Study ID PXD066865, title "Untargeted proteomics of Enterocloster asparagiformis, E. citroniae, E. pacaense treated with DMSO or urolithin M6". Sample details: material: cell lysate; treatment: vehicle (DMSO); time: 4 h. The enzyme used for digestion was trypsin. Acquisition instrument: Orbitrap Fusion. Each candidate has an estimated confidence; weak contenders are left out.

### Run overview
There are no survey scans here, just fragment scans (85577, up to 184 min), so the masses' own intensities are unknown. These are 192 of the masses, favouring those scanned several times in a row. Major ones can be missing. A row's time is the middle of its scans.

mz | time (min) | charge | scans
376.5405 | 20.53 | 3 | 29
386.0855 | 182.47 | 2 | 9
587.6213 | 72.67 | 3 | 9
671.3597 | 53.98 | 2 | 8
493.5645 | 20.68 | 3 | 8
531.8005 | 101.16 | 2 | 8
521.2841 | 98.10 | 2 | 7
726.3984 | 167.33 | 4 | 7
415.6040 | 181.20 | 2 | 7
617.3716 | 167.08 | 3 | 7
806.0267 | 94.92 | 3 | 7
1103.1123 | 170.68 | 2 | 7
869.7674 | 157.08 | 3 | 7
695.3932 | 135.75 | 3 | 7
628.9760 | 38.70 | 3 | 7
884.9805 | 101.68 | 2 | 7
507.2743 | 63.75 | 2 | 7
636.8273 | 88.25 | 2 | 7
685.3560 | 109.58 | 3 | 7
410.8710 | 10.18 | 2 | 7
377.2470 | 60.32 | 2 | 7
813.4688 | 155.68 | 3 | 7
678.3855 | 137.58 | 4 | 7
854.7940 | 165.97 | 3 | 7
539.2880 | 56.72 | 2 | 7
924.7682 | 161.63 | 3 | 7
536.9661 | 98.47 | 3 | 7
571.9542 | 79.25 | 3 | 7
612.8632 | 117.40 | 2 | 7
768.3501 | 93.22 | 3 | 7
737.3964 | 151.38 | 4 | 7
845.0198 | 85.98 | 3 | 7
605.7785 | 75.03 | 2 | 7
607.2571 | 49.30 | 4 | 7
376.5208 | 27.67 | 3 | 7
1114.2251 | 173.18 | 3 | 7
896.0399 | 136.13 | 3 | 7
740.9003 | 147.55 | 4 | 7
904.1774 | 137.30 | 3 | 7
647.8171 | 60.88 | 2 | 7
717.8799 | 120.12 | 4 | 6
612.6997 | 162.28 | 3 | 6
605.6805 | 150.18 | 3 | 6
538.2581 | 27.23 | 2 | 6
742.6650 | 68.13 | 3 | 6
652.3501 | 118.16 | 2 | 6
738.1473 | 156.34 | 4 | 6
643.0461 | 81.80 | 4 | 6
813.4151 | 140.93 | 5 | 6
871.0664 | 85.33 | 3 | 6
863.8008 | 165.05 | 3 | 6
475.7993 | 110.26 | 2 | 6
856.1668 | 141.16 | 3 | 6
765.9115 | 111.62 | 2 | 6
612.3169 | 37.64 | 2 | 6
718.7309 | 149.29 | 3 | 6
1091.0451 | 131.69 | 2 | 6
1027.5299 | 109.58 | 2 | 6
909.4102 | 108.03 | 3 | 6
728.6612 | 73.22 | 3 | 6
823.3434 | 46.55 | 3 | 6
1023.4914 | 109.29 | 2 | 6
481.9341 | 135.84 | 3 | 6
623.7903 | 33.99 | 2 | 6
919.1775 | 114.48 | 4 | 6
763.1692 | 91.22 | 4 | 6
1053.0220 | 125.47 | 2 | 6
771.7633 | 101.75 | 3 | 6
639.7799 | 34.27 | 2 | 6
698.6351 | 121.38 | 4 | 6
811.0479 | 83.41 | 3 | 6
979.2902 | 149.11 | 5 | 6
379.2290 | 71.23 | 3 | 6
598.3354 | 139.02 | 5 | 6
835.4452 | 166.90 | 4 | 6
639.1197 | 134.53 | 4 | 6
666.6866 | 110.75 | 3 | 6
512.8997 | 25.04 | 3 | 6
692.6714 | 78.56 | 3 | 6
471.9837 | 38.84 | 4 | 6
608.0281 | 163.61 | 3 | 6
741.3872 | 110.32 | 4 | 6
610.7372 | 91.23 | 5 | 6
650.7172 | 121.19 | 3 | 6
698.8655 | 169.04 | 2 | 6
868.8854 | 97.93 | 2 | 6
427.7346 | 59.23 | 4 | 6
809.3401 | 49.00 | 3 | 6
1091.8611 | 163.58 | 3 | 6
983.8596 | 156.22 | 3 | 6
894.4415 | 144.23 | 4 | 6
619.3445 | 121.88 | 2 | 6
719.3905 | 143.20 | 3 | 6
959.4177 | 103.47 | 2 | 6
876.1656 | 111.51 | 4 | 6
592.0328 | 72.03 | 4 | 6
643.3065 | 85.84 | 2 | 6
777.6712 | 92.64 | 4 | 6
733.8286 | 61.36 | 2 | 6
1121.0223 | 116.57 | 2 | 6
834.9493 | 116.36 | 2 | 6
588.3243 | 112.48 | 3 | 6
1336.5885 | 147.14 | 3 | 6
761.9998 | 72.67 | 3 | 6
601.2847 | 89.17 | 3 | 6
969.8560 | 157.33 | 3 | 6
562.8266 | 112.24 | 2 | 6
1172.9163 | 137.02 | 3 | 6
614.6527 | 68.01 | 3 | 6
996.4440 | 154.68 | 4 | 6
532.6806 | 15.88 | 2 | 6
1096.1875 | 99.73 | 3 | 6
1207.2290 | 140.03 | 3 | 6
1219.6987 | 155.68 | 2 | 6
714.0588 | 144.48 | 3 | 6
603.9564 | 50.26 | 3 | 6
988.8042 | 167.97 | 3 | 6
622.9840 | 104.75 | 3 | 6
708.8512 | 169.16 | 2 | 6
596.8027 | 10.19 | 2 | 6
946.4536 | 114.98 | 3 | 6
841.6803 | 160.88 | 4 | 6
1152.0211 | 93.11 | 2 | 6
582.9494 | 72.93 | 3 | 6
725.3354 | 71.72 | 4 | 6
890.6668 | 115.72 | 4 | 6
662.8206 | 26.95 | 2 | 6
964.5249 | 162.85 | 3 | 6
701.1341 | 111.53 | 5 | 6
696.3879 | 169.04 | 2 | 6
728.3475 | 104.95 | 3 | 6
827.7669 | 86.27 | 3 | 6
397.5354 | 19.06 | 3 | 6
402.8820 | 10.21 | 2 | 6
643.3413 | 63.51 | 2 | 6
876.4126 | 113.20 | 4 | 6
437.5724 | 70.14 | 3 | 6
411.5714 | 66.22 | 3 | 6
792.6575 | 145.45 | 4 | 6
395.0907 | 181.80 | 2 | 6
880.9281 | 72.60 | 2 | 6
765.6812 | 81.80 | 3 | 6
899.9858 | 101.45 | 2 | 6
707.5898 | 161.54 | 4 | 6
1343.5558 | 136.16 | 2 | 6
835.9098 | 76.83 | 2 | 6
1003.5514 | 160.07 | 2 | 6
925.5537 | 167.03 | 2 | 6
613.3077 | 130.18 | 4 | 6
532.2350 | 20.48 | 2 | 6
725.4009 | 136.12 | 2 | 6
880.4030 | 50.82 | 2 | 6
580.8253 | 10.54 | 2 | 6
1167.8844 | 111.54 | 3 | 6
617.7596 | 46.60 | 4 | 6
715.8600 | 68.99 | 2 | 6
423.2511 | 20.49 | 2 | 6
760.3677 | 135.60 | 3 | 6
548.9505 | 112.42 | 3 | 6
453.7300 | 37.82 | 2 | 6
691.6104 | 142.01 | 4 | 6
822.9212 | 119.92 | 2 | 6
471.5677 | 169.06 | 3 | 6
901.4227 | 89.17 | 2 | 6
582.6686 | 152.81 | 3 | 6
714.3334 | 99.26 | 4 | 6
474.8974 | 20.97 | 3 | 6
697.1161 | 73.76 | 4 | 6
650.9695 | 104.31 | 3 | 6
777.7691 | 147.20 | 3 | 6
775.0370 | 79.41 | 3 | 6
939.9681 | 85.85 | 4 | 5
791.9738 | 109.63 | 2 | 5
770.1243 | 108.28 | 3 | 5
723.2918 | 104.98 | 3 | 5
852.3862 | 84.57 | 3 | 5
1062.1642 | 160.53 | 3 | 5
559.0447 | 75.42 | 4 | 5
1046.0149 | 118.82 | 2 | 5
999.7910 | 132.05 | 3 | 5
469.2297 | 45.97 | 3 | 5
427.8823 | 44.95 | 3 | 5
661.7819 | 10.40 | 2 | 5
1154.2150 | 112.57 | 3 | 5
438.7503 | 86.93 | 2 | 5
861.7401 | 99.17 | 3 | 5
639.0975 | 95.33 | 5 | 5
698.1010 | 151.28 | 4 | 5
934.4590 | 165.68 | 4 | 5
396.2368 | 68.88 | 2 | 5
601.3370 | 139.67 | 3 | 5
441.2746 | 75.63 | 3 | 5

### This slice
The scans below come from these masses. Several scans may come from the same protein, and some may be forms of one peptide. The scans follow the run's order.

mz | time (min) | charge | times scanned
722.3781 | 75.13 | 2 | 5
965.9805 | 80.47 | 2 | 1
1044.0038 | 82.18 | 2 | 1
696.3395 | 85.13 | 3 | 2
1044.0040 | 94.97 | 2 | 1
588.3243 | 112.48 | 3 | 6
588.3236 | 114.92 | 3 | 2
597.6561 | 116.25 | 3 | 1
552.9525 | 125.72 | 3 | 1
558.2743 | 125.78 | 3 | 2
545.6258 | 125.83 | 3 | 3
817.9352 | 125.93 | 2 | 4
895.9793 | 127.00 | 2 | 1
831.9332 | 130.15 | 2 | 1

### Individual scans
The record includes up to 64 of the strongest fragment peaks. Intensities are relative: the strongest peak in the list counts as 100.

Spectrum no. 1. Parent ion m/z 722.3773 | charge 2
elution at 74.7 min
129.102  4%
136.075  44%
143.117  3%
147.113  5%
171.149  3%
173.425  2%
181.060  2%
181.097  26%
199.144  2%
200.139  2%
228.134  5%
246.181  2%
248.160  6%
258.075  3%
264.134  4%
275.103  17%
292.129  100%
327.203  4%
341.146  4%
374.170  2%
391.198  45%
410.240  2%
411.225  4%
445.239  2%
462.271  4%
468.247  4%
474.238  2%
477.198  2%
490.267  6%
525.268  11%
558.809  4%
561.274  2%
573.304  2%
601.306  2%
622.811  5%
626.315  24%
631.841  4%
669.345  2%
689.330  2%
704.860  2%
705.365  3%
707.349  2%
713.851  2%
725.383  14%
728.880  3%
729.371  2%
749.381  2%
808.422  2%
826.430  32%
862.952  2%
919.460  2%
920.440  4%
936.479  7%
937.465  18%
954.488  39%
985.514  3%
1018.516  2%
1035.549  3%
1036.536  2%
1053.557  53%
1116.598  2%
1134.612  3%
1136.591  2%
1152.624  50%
Leading candidate: YQVVQTVTGGYTK
Estimated confidence: 0.99
Protein: Glucan-binding YG repeat protein (ABID13_002364, A0ABV2FXG7, Enterocloster citroniae)
Fragment ions: y1-H2O+ = 129.102, imm Y = 136.075, y1+ = 147.113, int VV-CO = 171.149, int VV = 199.144, int QV-CO = 200.139, int QV = 228.134, y2+ = 248.160, a2+ = 264.134, b2-NH3+ = 275.103, b2+ = 292.129, int QVV = 327.203, b3-NH3+ = 374.170, b3+ = 391.198, y3+ = 411.225, a4+ = 462.271, y4+ = 468.247, b4+ = 490.267, y5+ = 525.268, y6+ = 626.315, y12-H2O++ = 631.841, y7+ = 725.383, y8-H2O+ = 808.422, y8+ = 826.430, y9-H2O+ = 936.479, y9-NH3+ = 937.465, y9+ = 954.488, y10-H2O+ = 1035.549, y10-NH3+ = 1036.536, y10+ = 1053.557, y11-H2O+ = 1134.612, y11+ = 1152.624

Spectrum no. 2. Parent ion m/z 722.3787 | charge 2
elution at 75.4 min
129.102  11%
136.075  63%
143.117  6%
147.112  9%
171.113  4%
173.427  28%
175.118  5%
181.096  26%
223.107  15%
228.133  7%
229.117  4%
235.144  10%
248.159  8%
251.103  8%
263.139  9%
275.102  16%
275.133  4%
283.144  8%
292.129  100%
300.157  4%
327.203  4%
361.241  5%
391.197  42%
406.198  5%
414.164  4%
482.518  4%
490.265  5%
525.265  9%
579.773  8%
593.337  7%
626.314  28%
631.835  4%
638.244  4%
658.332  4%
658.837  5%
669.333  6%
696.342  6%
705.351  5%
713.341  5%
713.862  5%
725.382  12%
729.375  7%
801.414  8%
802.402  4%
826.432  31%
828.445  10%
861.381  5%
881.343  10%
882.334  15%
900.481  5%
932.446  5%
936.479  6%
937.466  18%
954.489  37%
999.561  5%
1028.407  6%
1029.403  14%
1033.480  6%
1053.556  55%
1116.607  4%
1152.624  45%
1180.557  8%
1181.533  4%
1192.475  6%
The same precursor as scan 1. The peaks in common include that scan's y2+, y5+, y6+, y7+, y8+, y9+, y10+ and y11+.
Leading candidate: YQVVQTVTGGYTK
Estimated confidence: 0.99
Protein: Glucan-binding YG repeat protein (ABID13_002364, A0ABV2FXG7, Enterocloster citroniae)
Fragment ions: y1-H2O+ = 129.102, imm Y = 136.075, y1+ = 147.112, int QV = 228.133, y2+ = 248.159, b2-NH3+ = 275.102, b2+ = 292.129, int QVV = 327.203, b3+ = 391.197, b4+ = 490.265, y5+ = 525.265, y6+ = 626.314, y12-H2O++ = 631.835, parent-NH3++ = 713.862, y7+ = 725.382, b7-NH3+ = 801.414, y8+ = 826.432, y9-H2O+ = 936.479, y9-NH3+ = 937.466, y9+ = 954.489, y10+ = 1053.556, y11+ = 1152.624

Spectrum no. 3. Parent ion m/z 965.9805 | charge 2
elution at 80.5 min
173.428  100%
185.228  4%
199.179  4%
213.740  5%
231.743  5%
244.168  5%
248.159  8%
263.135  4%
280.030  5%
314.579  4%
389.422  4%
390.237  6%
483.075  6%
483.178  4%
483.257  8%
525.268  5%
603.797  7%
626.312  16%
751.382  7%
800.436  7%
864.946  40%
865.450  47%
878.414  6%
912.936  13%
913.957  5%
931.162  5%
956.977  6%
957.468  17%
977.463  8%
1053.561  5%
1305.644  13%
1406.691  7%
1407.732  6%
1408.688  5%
Compared with scan 2, this peptide measures about 487.20 Da heavier. Recurring here: scan 2's y2+, y5+, y6+ and y10+. Moved by the same mass: scan 2's b3+ to 878.414 (b7+ here), b4+ to 977.463 (b8+ here).
Leading candidate: SDERYQVVQTVTGGYTK
Estimated confidence: 0.99
Protein: Glucan-binding YG repeat protein (ABID13_002364, A0ABV2FXG7, Enterocloster citroniae)
Fragment ions: y2+ = 248.159, y5+ = 525.268, b10++ = 603.797, y6+ = 626.312, y14++ = 800.436, y15++ = 864.946, y15++ M+1 = 865.450, b7+ = 878.414, y16-NH3++ = 913.957, parent-H2O++ = 956.977, parent-NH3++ = 957.468, b8+ = 977.463, y10+ = 1053.561, b11+ = 1305.644, b12+ = 1406.691

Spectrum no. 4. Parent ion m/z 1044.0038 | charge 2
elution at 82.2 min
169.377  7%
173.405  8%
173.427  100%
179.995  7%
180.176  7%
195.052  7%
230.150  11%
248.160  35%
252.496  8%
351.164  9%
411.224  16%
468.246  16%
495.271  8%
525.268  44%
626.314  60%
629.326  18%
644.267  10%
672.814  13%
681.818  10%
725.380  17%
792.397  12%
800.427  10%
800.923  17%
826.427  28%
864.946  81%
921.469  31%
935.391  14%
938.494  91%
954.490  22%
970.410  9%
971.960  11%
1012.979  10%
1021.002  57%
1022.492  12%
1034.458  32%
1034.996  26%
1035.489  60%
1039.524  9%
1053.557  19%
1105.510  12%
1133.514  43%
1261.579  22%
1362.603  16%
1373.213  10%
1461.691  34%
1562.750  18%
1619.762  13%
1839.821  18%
Against scan 3, the neutral mass is about 156.05 Da heavier. Recurring here: that scan's y2+, y5+, y6+, y10+, y14++ and y15++. Moved by the same mass, divided by the ion's charge: scan 3's b7+ to 1034.458 (b9+ here), b8+ to 1133.514 (b10+ here), b10++ to 681.818 (b12++ here), b11+ to 1461.691 (b13+ here), b12+ to 1562.750 (b14+ here).
Leading candidate: AGS[Formyl]DERYQVVQTVTGGYTK
Estimated confidence: 0.50
Next best: [Formyl]-AGSDERYQVVQTVTGGYTK - 0.35
Positional isomers that this scan does not fully resolve.
Protein: Glucan-binding YG repeat protein (ABID13_002364, A0ABV2FXG7, Enterocloster citroniae)
Fragment ions (first sequence): y2-H2O+ = 230.150, y2+ = 248.160, y3+ = 411.224, y4+ = 468.246, y5+ = 525.268, y6+ = 626.314, b6+ = 644.267, b12-H2O++ = 672.814, b12++ = 681.818, y7+ = 725.380, y14++ = 800.427, y14++ M+1 = 800.923, y8+ = 826.427, y15++ = 864.946, b8+ = 935.391, y9+ = 954.490, b9+ = 1034.458, parent-H2O++ = 1034.996, parent-NH3++ = 1035.489, y10+ = 1053.557, b10+ = 1133.514, b11+ = 1261.579, b13+ = 1461.691, b14+ = 1562.750, b15+ = 1619.762

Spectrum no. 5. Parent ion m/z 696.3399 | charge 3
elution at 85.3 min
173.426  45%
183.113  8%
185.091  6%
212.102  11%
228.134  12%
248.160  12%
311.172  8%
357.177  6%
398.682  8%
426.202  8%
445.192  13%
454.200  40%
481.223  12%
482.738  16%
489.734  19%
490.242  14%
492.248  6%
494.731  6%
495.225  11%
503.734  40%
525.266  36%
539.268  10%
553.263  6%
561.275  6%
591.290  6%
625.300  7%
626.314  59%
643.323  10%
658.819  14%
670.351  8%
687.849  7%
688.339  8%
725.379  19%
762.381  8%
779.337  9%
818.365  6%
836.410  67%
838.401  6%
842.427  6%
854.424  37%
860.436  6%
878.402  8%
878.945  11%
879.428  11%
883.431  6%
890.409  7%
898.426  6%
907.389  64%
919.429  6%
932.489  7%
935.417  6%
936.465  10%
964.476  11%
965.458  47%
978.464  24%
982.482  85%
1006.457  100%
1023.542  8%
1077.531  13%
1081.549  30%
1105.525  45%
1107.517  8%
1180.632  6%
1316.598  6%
Compared with scan 3, the neutral mass is about 156.05 Da heavier. Recurring here: that scan's y2+, y5+ and y6+.
Leading candidate: AGSDERYQVVQT[Formyl]VTGGYTK
Estimated confidence: 0.90
Protein: Glucan-binding YG repeat protein (ABID13_002364, A0ABV2FXG7, Enterocloster citroniae)
Fragment ions: int QV = 228.134, y2+ = 248.160, int VQT[Formyl] = 357.177, b8-H2O++ = 445.192, b8++ = 454.200, y9-H2O++ = 482.738, b9-H2O++ = 494.731, b9++ = 503.734, y5+ = 525.266, b10++ = 553.263, y6+ = 626.314, y7+ = 725.379, b7+ = 779.337, y8-H2O+ = 836.410, y8+ = 854.424, y15++ = 878.945, b8+ = 907.389, y16++ = 936.465, y9-H2O+ = 964.476, y9-NH3+ = 965.458, a9+ = 978.464, y9+ = 982.482, b9+ = 1006.457, a10+ = 1077.531, y10+ = 1081.549, b10+ = 1105.525

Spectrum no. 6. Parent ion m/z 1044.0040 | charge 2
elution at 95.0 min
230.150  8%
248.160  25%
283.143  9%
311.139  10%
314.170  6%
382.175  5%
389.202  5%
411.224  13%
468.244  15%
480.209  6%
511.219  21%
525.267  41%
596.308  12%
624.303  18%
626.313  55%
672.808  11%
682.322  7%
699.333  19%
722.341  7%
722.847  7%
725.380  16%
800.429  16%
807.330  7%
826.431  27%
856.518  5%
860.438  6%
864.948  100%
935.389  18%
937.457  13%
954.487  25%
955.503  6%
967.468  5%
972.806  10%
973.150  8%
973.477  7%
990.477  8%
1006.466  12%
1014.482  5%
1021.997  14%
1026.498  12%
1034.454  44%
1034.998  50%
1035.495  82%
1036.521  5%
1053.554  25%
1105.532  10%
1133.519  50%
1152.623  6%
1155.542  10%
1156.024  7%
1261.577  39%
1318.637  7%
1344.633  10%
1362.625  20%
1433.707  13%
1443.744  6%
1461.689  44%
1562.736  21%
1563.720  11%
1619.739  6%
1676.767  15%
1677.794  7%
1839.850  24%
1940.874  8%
Leading candidate: [Formyl]-AGSDERYQVVQTVTGGYTK
Estimated confidence: 0.45
Next best: AGS[Formyl]DERYQVVQTVTGGYTK - 0.40
Positional isomers that this scan does not fully resolve.
Protein: Glucan-binding YG repeat protein (ABID13_002364, A0ABV2FXG7, Enterocloster citroniae)
Fragment ions (first sequence): y2-H2O+ = 230.150, y2+ = 248.160, y3+ = 411.224, y4+ = 468.244, y5+ = 525.267, y6+ = 626.313, b12-H2O++ = 672.808, b13-H2O++ = 722.341, b13-H2O++ M+1 = 722.847, y7+ = 725.380, y14++ = 800.429, b7+ = 807.330, y8+ = 826.431, y15++ = 864.948, b8+ = 935.389, y9-NH3+ = 937.457, y9+ = 954.487, b9+ = 1034.454, parent-H2O++ = 1034.998, parent-NH3++ = 1035.495, y10-NH3+ = 1036.521, y10+ = 1053.554, b10+ = 1133.519, y11+ = 1152.623, b11+ = 1261.577, b12+ = 1362.625, a13+ = 1433.707, y13+ = 1443.744, b13+ = 1461.689, b14+ = 1562.736, b16+ = 1676.767, b17+ = 1839.850, b18+ = 1940.874

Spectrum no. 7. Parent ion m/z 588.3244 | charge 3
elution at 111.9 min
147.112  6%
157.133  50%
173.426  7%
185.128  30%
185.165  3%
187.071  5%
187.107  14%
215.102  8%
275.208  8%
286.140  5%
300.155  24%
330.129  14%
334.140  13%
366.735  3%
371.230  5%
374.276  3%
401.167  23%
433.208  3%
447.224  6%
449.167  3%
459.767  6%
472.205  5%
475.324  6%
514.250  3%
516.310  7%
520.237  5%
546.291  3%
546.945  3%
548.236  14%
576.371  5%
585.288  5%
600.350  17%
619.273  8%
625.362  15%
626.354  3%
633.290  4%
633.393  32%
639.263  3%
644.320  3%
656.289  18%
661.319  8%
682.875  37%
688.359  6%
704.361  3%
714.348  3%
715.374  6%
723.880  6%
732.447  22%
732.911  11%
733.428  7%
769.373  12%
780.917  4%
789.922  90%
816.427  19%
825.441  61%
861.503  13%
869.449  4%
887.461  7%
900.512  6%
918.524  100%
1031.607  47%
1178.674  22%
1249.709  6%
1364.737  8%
Leading candidate: LADVDAFLGEVGTTVKK
Estimated confidence: 0.99
Protein: Glucan-binding YG repeat protein (ABID13_002364, A0ABV2FXG7, Enterocloster citroniae)
Fragment ions: y1+ = 147.112, a2+ = 157.133, b2+ = 185.128, int AD = 187.071, int DV-CO = 187.107, int DV = 215.102, y2+ = 275.208, int ADV = 286.140, b3+ = 300.155, int DVD = 330.129, int DAF = 334.140, y7++ = 366.735, y3+ = 374.276, int ADVD = 401.167, int VDAF = 433.208, int DAFL = 447.224, y9++ = 459.767, y4+ = 475.324, b5+ = 514.250, y10++ = 516.310, y5+ = 576.371, b6+ = 585.288, y12++ = 625.362, y6+ = 633.393, y13++ = 682.875, b7-H2O+ = 714.348, y15-H2O++ = 780.917, y15++ = 789.922, y16-H2O++ = 816.427, y16++ = 825.441, y8+ = 861.503, y9-H2O+ = 900.512, y9+ = 918.524, y10+ = 1031.607, y11+ = 1178.674, y12+ = 1249.709, y13+ = 1364.737

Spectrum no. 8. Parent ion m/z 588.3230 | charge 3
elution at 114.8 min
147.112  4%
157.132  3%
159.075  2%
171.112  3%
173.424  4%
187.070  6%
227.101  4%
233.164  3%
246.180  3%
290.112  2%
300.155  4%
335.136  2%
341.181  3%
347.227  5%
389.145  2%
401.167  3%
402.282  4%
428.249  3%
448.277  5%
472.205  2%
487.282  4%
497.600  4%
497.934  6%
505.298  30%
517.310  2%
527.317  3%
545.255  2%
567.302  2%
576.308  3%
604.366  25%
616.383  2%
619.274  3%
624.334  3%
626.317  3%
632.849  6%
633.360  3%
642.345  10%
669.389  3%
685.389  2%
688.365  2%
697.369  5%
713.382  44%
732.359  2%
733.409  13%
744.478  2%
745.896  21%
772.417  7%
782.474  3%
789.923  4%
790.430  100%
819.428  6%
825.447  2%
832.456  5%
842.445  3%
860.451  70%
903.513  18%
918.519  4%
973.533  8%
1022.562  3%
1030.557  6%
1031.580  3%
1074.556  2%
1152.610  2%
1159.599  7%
Leading candidate: KLADVDAFLGEVGTTVK
Estimated confidence: 0.99
Protein: Glucan-binding YG repeat protein (ABID13_002364, A0ABV2FXG7, Enterocloster citroniae)
Fragment ions: y1+ = 147.112, int GT = 159.075, int LG = 171.112, int AD = 187.070, y2+ = 246.180, int LAD = 300.155, y3+ = 347.227, int ADVD = 401.167, b4+ = 428.249, y4+ = 448.277, y5-H2O+ = 487.282, y5+ = 505.298, b5+ = 527.317, y6+ = 604.366, b6-H2O+ = 624.334, b6+ = 642.345, a7+ = 685.389, b7+ = 713.382, y7+ = 733.409, y8-H2O+ = 772.417, y8+ = 790.430, a8+ = 832.456, b8-H2O+ = 842.445, b8+ = 860.451, y9+ = 903.513, b9+ = 973.533, b10+ = 1030.557, b11+ = 1159.599

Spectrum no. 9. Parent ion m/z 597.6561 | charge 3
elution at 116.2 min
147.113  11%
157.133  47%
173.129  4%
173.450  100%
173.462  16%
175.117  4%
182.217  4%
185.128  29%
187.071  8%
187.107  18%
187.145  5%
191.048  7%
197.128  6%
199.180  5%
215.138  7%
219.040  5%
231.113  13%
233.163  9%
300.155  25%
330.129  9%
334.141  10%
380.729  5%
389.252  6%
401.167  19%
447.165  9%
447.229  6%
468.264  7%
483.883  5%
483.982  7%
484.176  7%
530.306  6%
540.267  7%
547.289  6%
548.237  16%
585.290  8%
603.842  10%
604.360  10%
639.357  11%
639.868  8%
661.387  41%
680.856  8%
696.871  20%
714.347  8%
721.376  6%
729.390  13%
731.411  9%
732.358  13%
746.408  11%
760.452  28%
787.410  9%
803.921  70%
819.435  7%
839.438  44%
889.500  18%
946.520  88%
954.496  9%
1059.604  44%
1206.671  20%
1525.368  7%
Leading candidate: LADVDAFLGEVGT[Formyl]TVKK
Estimated confidence: 0.45
Next best: LADVDAFLGEVGTT[Formyl]VKK - 0.45
Positional isomers that this scan does not fully resolve.
Protein: Glucan-binding YG repeat protein (ABID13_002364, A0ABV2FXG7, Enterocloster citroniae)
Fragment ions (first sequence): y1+ = 147.113, a2+ = 157.133, b2+ = 185.128, int AD = 187.071, b3+ = 300.155, int DVD = 330.129, int DAF = 334.141, y7++ = 380.729, int ADVD = 401.167, y10++ = 530.306, b6+ = 585.290, y11++ = 603.842, y5+ = 604.360, y12++ = 639.357, y6+ = 661.387, y13++ = 696.871, b7-H2O+ = 714.347, b7+ = 732.358, y14++ = 746.408, y7+ = 760.452, y15++ = 803.921, y16++ = 839.438, y8+ = 889.500, y9+ = 946.520, y10+ = 1059.604, y11+ = 1206.671

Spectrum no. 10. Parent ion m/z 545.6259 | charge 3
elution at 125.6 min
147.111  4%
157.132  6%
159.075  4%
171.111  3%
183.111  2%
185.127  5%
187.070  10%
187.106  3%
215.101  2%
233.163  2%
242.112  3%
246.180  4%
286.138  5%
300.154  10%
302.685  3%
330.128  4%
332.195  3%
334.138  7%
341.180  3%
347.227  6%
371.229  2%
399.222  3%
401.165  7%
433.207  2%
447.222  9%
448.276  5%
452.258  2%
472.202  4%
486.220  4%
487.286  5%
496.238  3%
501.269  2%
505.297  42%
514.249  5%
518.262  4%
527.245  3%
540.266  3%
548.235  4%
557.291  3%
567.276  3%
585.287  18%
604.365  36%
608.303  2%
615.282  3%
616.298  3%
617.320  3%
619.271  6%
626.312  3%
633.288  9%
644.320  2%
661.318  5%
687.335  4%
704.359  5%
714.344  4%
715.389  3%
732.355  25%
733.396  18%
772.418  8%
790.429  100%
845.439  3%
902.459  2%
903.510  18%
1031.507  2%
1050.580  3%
Relative to scan 8, the neutral mass is about 128.09 Da lighter. The peaks in common include scan 8's y1+, y2+, y3+, y4+, y5+, y6+, y8+ and y9+. Moved by the same mass: scan 8's b4+ to 300.154 (b3+ here), b5+ to 399.222 (b4+ here), b6+ to 514.249 (b5+ here), b7+ to 585.287 (b6+ here), b8+ to 732.355 (b7+ here).
Leading candidate: LADVDAFLGEVGTTVK
Estimated confidence: 0.99
Protein: Glucan-binding YG repeat protein (ABID13_002364, A0ABV2FXG7, Enterocloster citroniae)
Fragment ions: y1+ = 147.111, a2+ = 157.132, int GT = 159.075, int LG = 171.111, b2+ = 185.127, int AD = 187.070, int DV-CO = 187.106, int DV = 215.101, y2+ = 246.180, int ADV = 286.138, b3+ = 300.154, y6++ = 302.685, int DVD = 330.128, int AFL = 332.195, int DAF = 334.138, y3+ = 347.227, a4+ = 371.229, b4+ = 399.222, int ADVD = 401.165, int VDAF = 433.207, int DAFL = 447.222, y4+ = 448.276, y9++ = 452.258, y5-H2O+ = 487.286, b5-H2O+ = 496.238, y5+ = 505.297, b5+ = 514.249, a6+ = 557.291, b6-H2O+ = 567.276, b6+ = 585.287, y6+ = 604.365, a7+ = 704.359, b7-H2O+ = 714.344, y7-H2O+ = 715.389, b7+ = 732.355, y8-H2O+ = 772.418, y8+ = 790.429, b8+ = 845.439, b9+ = 902.459, y9+ = 903.510, b10+ = 1031.507, y10+ = 1050.580

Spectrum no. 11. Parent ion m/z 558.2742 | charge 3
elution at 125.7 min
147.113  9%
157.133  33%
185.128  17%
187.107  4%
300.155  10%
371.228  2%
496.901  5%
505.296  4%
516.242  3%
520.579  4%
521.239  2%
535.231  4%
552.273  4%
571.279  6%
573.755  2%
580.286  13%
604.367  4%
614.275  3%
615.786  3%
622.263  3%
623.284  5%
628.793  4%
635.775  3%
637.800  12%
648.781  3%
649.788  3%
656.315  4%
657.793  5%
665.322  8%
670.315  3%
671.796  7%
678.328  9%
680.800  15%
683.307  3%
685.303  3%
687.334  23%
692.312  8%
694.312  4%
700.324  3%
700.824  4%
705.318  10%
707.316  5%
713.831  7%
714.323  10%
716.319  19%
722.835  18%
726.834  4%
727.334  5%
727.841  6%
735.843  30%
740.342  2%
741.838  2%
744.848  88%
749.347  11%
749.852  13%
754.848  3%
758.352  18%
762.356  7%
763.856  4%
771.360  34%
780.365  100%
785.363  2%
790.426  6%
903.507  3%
Leading candidate: no confident match

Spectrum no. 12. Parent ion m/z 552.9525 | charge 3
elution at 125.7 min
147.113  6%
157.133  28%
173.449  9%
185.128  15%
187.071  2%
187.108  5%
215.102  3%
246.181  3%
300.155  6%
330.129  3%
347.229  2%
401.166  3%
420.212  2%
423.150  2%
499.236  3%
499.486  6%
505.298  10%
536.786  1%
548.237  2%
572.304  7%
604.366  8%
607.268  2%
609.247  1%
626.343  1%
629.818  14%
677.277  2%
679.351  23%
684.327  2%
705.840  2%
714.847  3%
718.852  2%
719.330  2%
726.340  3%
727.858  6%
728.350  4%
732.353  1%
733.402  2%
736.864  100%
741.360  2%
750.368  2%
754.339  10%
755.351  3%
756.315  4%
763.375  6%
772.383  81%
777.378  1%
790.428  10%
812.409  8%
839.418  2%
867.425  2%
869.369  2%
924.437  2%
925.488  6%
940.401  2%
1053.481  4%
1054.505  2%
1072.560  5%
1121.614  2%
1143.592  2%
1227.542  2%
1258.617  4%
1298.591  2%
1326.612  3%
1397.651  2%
Leading candidate: no reliable match

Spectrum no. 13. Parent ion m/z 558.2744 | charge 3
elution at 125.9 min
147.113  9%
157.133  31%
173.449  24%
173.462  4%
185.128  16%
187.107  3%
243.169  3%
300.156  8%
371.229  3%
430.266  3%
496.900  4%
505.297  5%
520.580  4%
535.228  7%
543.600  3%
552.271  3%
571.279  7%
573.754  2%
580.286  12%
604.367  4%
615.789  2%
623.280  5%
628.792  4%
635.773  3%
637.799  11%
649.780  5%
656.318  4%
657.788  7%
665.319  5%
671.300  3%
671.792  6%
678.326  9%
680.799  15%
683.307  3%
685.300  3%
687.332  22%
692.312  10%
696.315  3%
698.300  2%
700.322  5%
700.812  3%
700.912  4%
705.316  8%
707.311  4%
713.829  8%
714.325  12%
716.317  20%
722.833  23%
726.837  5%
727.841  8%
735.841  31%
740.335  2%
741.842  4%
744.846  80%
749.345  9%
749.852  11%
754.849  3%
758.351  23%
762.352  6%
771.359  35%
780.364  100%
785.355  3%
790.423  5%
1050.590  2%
Leading candidate: not identified

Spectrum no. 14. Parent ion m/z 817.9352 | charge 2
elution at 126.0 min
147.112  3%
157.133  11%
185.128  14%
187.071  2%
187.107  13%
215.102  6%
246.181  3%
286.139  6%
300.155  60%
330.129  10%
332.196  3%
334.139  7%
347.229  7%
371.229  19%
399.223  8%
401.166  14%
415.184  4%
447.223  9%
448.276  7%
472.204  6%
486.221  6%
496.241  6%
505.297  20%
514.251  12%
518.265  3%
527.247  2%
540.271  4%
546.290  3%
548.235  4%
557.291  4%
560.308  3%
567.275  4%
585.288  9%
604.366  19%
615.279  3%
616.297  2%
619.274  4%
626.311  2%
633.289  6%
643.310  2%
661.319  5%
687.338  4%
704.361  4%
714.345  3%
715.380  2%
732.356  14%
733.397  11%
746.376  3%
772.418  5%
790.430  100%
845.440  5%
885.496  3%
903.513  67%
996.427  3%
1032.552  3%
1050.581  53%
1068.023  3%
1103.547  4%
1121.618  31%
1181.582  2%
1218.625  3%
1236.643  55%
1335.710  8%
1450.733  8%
Same neutral mass as scan 10, in a different charge state and at about the same time. Shared peaks include that scan's y2+, y3+, y4+, y5+, y6+, y8+, y9+ and y10+.
Leading candidate: LADVDAFLGEVGTTVK
Estimated confidence: 0.99
Protein: Glucan-binding YG repeat protein (ABID13_002364, A0ABV2FXG7, Enterocloster citroniae)
Fragment ions: y1+ = 147.112, a2+ = 157.133, b2+ = 185.128, int AD = 187.071, int DV-CO = 187.107, int DV = 215.102, y2+ = 246.181, int ADV = 286.139, b3+ = 300.155, int DVD = 330.129, int AFL = 332.196, int DAF = 334.139, y3+ = 347.229, a4+ = 371.229, b4+ = 399.223, int ADVD = 401.166, int DAFL = 447.223, y4+ = 448.276, b5-H2O+ = 496.241, y5+ = 505.297, b5+ = 514.251, a6+ = 557.291, b6-H2O+ = 567.275, b6+ = 585.288, y6+ = 604.366, a7+ = 704.361, b7-H2O+ = 714.345, b7+ = 732.356, y8-H2O+ = 772.418, y8+ = 790.430, b8+ = 845.440, y9-H2O+ = 885.496, y9+ = 903.513, y10+ = 1050.581, y11+ = 1121.618, y12-H2O+ = 1218.625, y12+ = 1236.643, y13+ = 1335.710, y14+ = 1450.733

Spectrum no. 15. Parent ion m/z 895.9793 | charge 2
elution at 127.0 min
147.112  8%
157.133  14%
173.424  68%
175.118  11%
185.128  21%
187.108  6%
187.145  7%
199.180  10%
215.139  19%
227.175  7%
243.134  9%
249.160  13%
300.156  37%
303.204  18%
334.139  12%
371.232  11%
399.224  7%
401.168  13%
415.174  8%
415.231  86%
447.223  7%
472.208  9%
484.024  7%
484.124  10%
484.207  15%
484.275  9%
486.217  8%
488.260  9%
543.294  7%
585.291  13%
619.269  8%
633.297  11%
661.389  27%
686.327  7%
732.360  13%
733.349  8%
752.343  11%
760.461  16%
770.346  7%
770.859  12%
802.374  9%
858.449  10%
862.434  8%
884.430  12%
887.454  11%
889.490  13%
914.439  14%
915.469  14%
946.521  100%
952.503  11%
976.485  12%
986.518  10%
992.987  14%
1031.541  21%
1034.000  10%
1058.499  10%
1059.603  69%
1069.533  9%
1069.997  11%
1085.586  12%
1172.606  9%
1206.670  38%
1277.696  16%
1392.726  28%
Relative to scan 7, the neutral mass is about 27.99 Da heavier. Recurring here: that scan's b2+, b3+, b6+ and y1+. Moved by the same mass: that scan's y2+ to 303.204, y6+ to 661.389, y8+ to 889.490, y9+ to 946.521, y10+ to 1059.603.
Leading candidate: LADVDAFLGEVGTTVK[Formyl]K
Estimated confidence: 0.85
Protein: Glucan-binding YG repeat protein (ABID13_002364, A0ABV2FXG7, Enterocloster citroniae)
Fragment ions: y1+ = 147.112, a2+ = 157.133, b2+ = 185.128, b3+ = 300.156, y2+ = 303.204, int DAF = 334.139, a4+ = 371.232, b4+ = 399.224, int ADVD = 401.168, int DAFL = 447.223, b6+ = 585.291, y6+ = 661.389, b7+ = 732.360, y7+ = 760.461, parent-NH3++ = 887.454, y8+ = 889.490, y9+ = 946.521, y10+ = 1059.603, y11+ = 1206.670, y12+ = 1277.696, y13+ = 1392.726

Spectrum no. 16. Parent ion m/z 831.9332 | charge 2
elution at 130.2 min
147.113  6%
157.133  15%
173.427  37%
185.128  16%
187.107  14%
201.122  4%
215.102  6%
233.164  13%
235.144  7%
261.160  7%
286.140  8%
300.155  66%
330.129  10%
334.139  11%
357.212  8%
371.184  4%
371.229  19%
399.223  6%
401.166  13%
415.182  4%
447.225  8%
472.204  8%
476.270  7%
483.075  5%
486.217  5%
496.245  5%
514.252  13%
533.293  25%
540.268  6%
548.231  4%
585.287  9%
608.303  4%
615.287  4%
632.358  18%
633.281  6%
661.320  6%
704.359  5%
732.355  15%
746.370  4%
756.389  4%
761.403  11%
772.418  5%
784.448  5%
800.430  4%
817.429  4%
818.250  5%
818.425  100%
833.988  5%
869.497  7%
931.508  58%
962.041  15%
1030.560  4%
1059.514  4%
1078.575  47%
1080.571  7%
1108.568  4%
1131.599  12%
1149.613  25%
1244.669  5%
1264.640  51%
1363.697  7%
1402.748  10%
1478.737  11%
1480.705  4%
Compared with scan 10, this peptide measures about 28.00 Da heavier. Shared peaks include scan 10's b2+, b3+, b4+, b5+, b6+, b7+ and y1+. Moved by the same mass: that scan's y4+ to 476.270, y5+ to 533.293, y6+ to 632.358, y8+ to 818.425, y9+ to 931.508.
Leading candidate: LADVDAFLGEVGTT[Formyl]VK
Estimated confidence: 0.65
Next best: LADVDAFLGEVGT[Formyl]TVK - 0.25
Positional isomers that this scan does not fully resolve.
Protein: Glucan-binding YG repeat protein (ABID13_002364, A0ABV2FXG7, Enterocloster citroniae)
Fragment ions (first sequence): y1+ = 147.113, a2+ = 157.133, b2+ = 185.128, int DV-CO = 187.107, int DV = 215.102, int FL-CO = 233.164, int FL = 261.160, int ADV = 286.140, b3+ = 300.155, int DVD = 330.129, int DAF = 334.139, y3-H2O+ = 357.212, a4+ = 371.229, b4+ = 399.223, int ADVD = 401.166, int DAFL = 447.225, y4+ = 476.270, b5-H2O+ = 496.245, b5+ = 514.252, y5+ = 533.293, b6+ = 585.287, y6+ = 632.358, a7+ = 704.359, b7+ = 732.355, y7+ = 761.403, y8+ = 818.425, y9+ = 931.508, y10+ = 1078.575, y11-H2O+ = 1131.599, y11+ = 1149.613, y12+ = 1264.640, y13+ = 1363.697, y14+ = 1478.737

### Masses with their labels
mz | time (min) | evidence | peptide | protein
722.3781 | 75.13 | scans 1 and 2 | YQVVQTVTGGYTK | Glucan-binding YG repeat protein (A0ABV2FXG7)
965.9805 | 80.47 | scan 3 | SDERYQVVQTVTGGYTK | Glucan-binding YG repeat protein (A0ABV2FXG7)
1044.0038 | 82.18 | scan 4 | AGS[Formyl]DERYQVVQTVTGGYTK (site uncertain) | Glucan-binding YG repeat protein (A0ABV2FXG7)
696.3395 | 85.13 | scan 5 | AGSDERYQVVQT[Formyl]VTGGYTK | Glucan-binding YG repeat protein (A0ABV2FXG7)
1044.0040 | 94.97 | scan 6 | [Formyl]-AGSDERYQVVQTVTGGYTK (site uncertain) | Glucan-binding YG repeat protein (A0ABV2FXG7)
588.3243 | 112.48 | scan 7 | LADVDAFLGEVGTTVKK | Glucan-binding YG repeat protein (A0ABV2FXG7)
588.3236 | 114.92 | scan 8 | KLADVDAFLGEVGTTVK | Glucan-binding YG repeat protein (A0ABV2FXG7)
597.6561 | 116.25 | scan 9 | LADVDAFLGEVGT[Formyl]TVKK (site uncertain) | Glucan-binding YG repeat protein (A0ABV2FXG7)
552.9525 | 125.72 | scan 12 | unassigned | -
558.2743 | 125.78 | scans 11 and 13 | unassigned | -
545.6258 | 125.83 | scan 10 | LADVDAFLGEVGTTVK | Glucan-binding YG repeat protein (A0ABV2FXG7)
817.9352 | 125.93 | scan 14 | LADVDAFLGEVGTTVK | Glucan-binding YG repeat protein (A0ABV2FXG7)
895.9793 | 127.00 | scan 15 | LADVDAFLGEVGTTVK[Formyl]K | Glucan-binding YG repeat protein (A0ABV2FXG7)
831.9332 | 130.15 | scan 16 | LADVDAFLGEVGTT[Formyl]VK (site uncertain) | Glucan-binding YG repeat protein (A0ABV2FXG7)

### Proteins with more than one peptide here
- Scans 1, 2, 3, 4, 5, 6, 7, 8, 9, 10, 14, 15 and 16: 6 peptides of Glucan-binding YG repeat protein (ABID13_002364, A0ABV2FXG7, Enterocloster citroniae). These scans cover residues 466-501 of its 583 residues.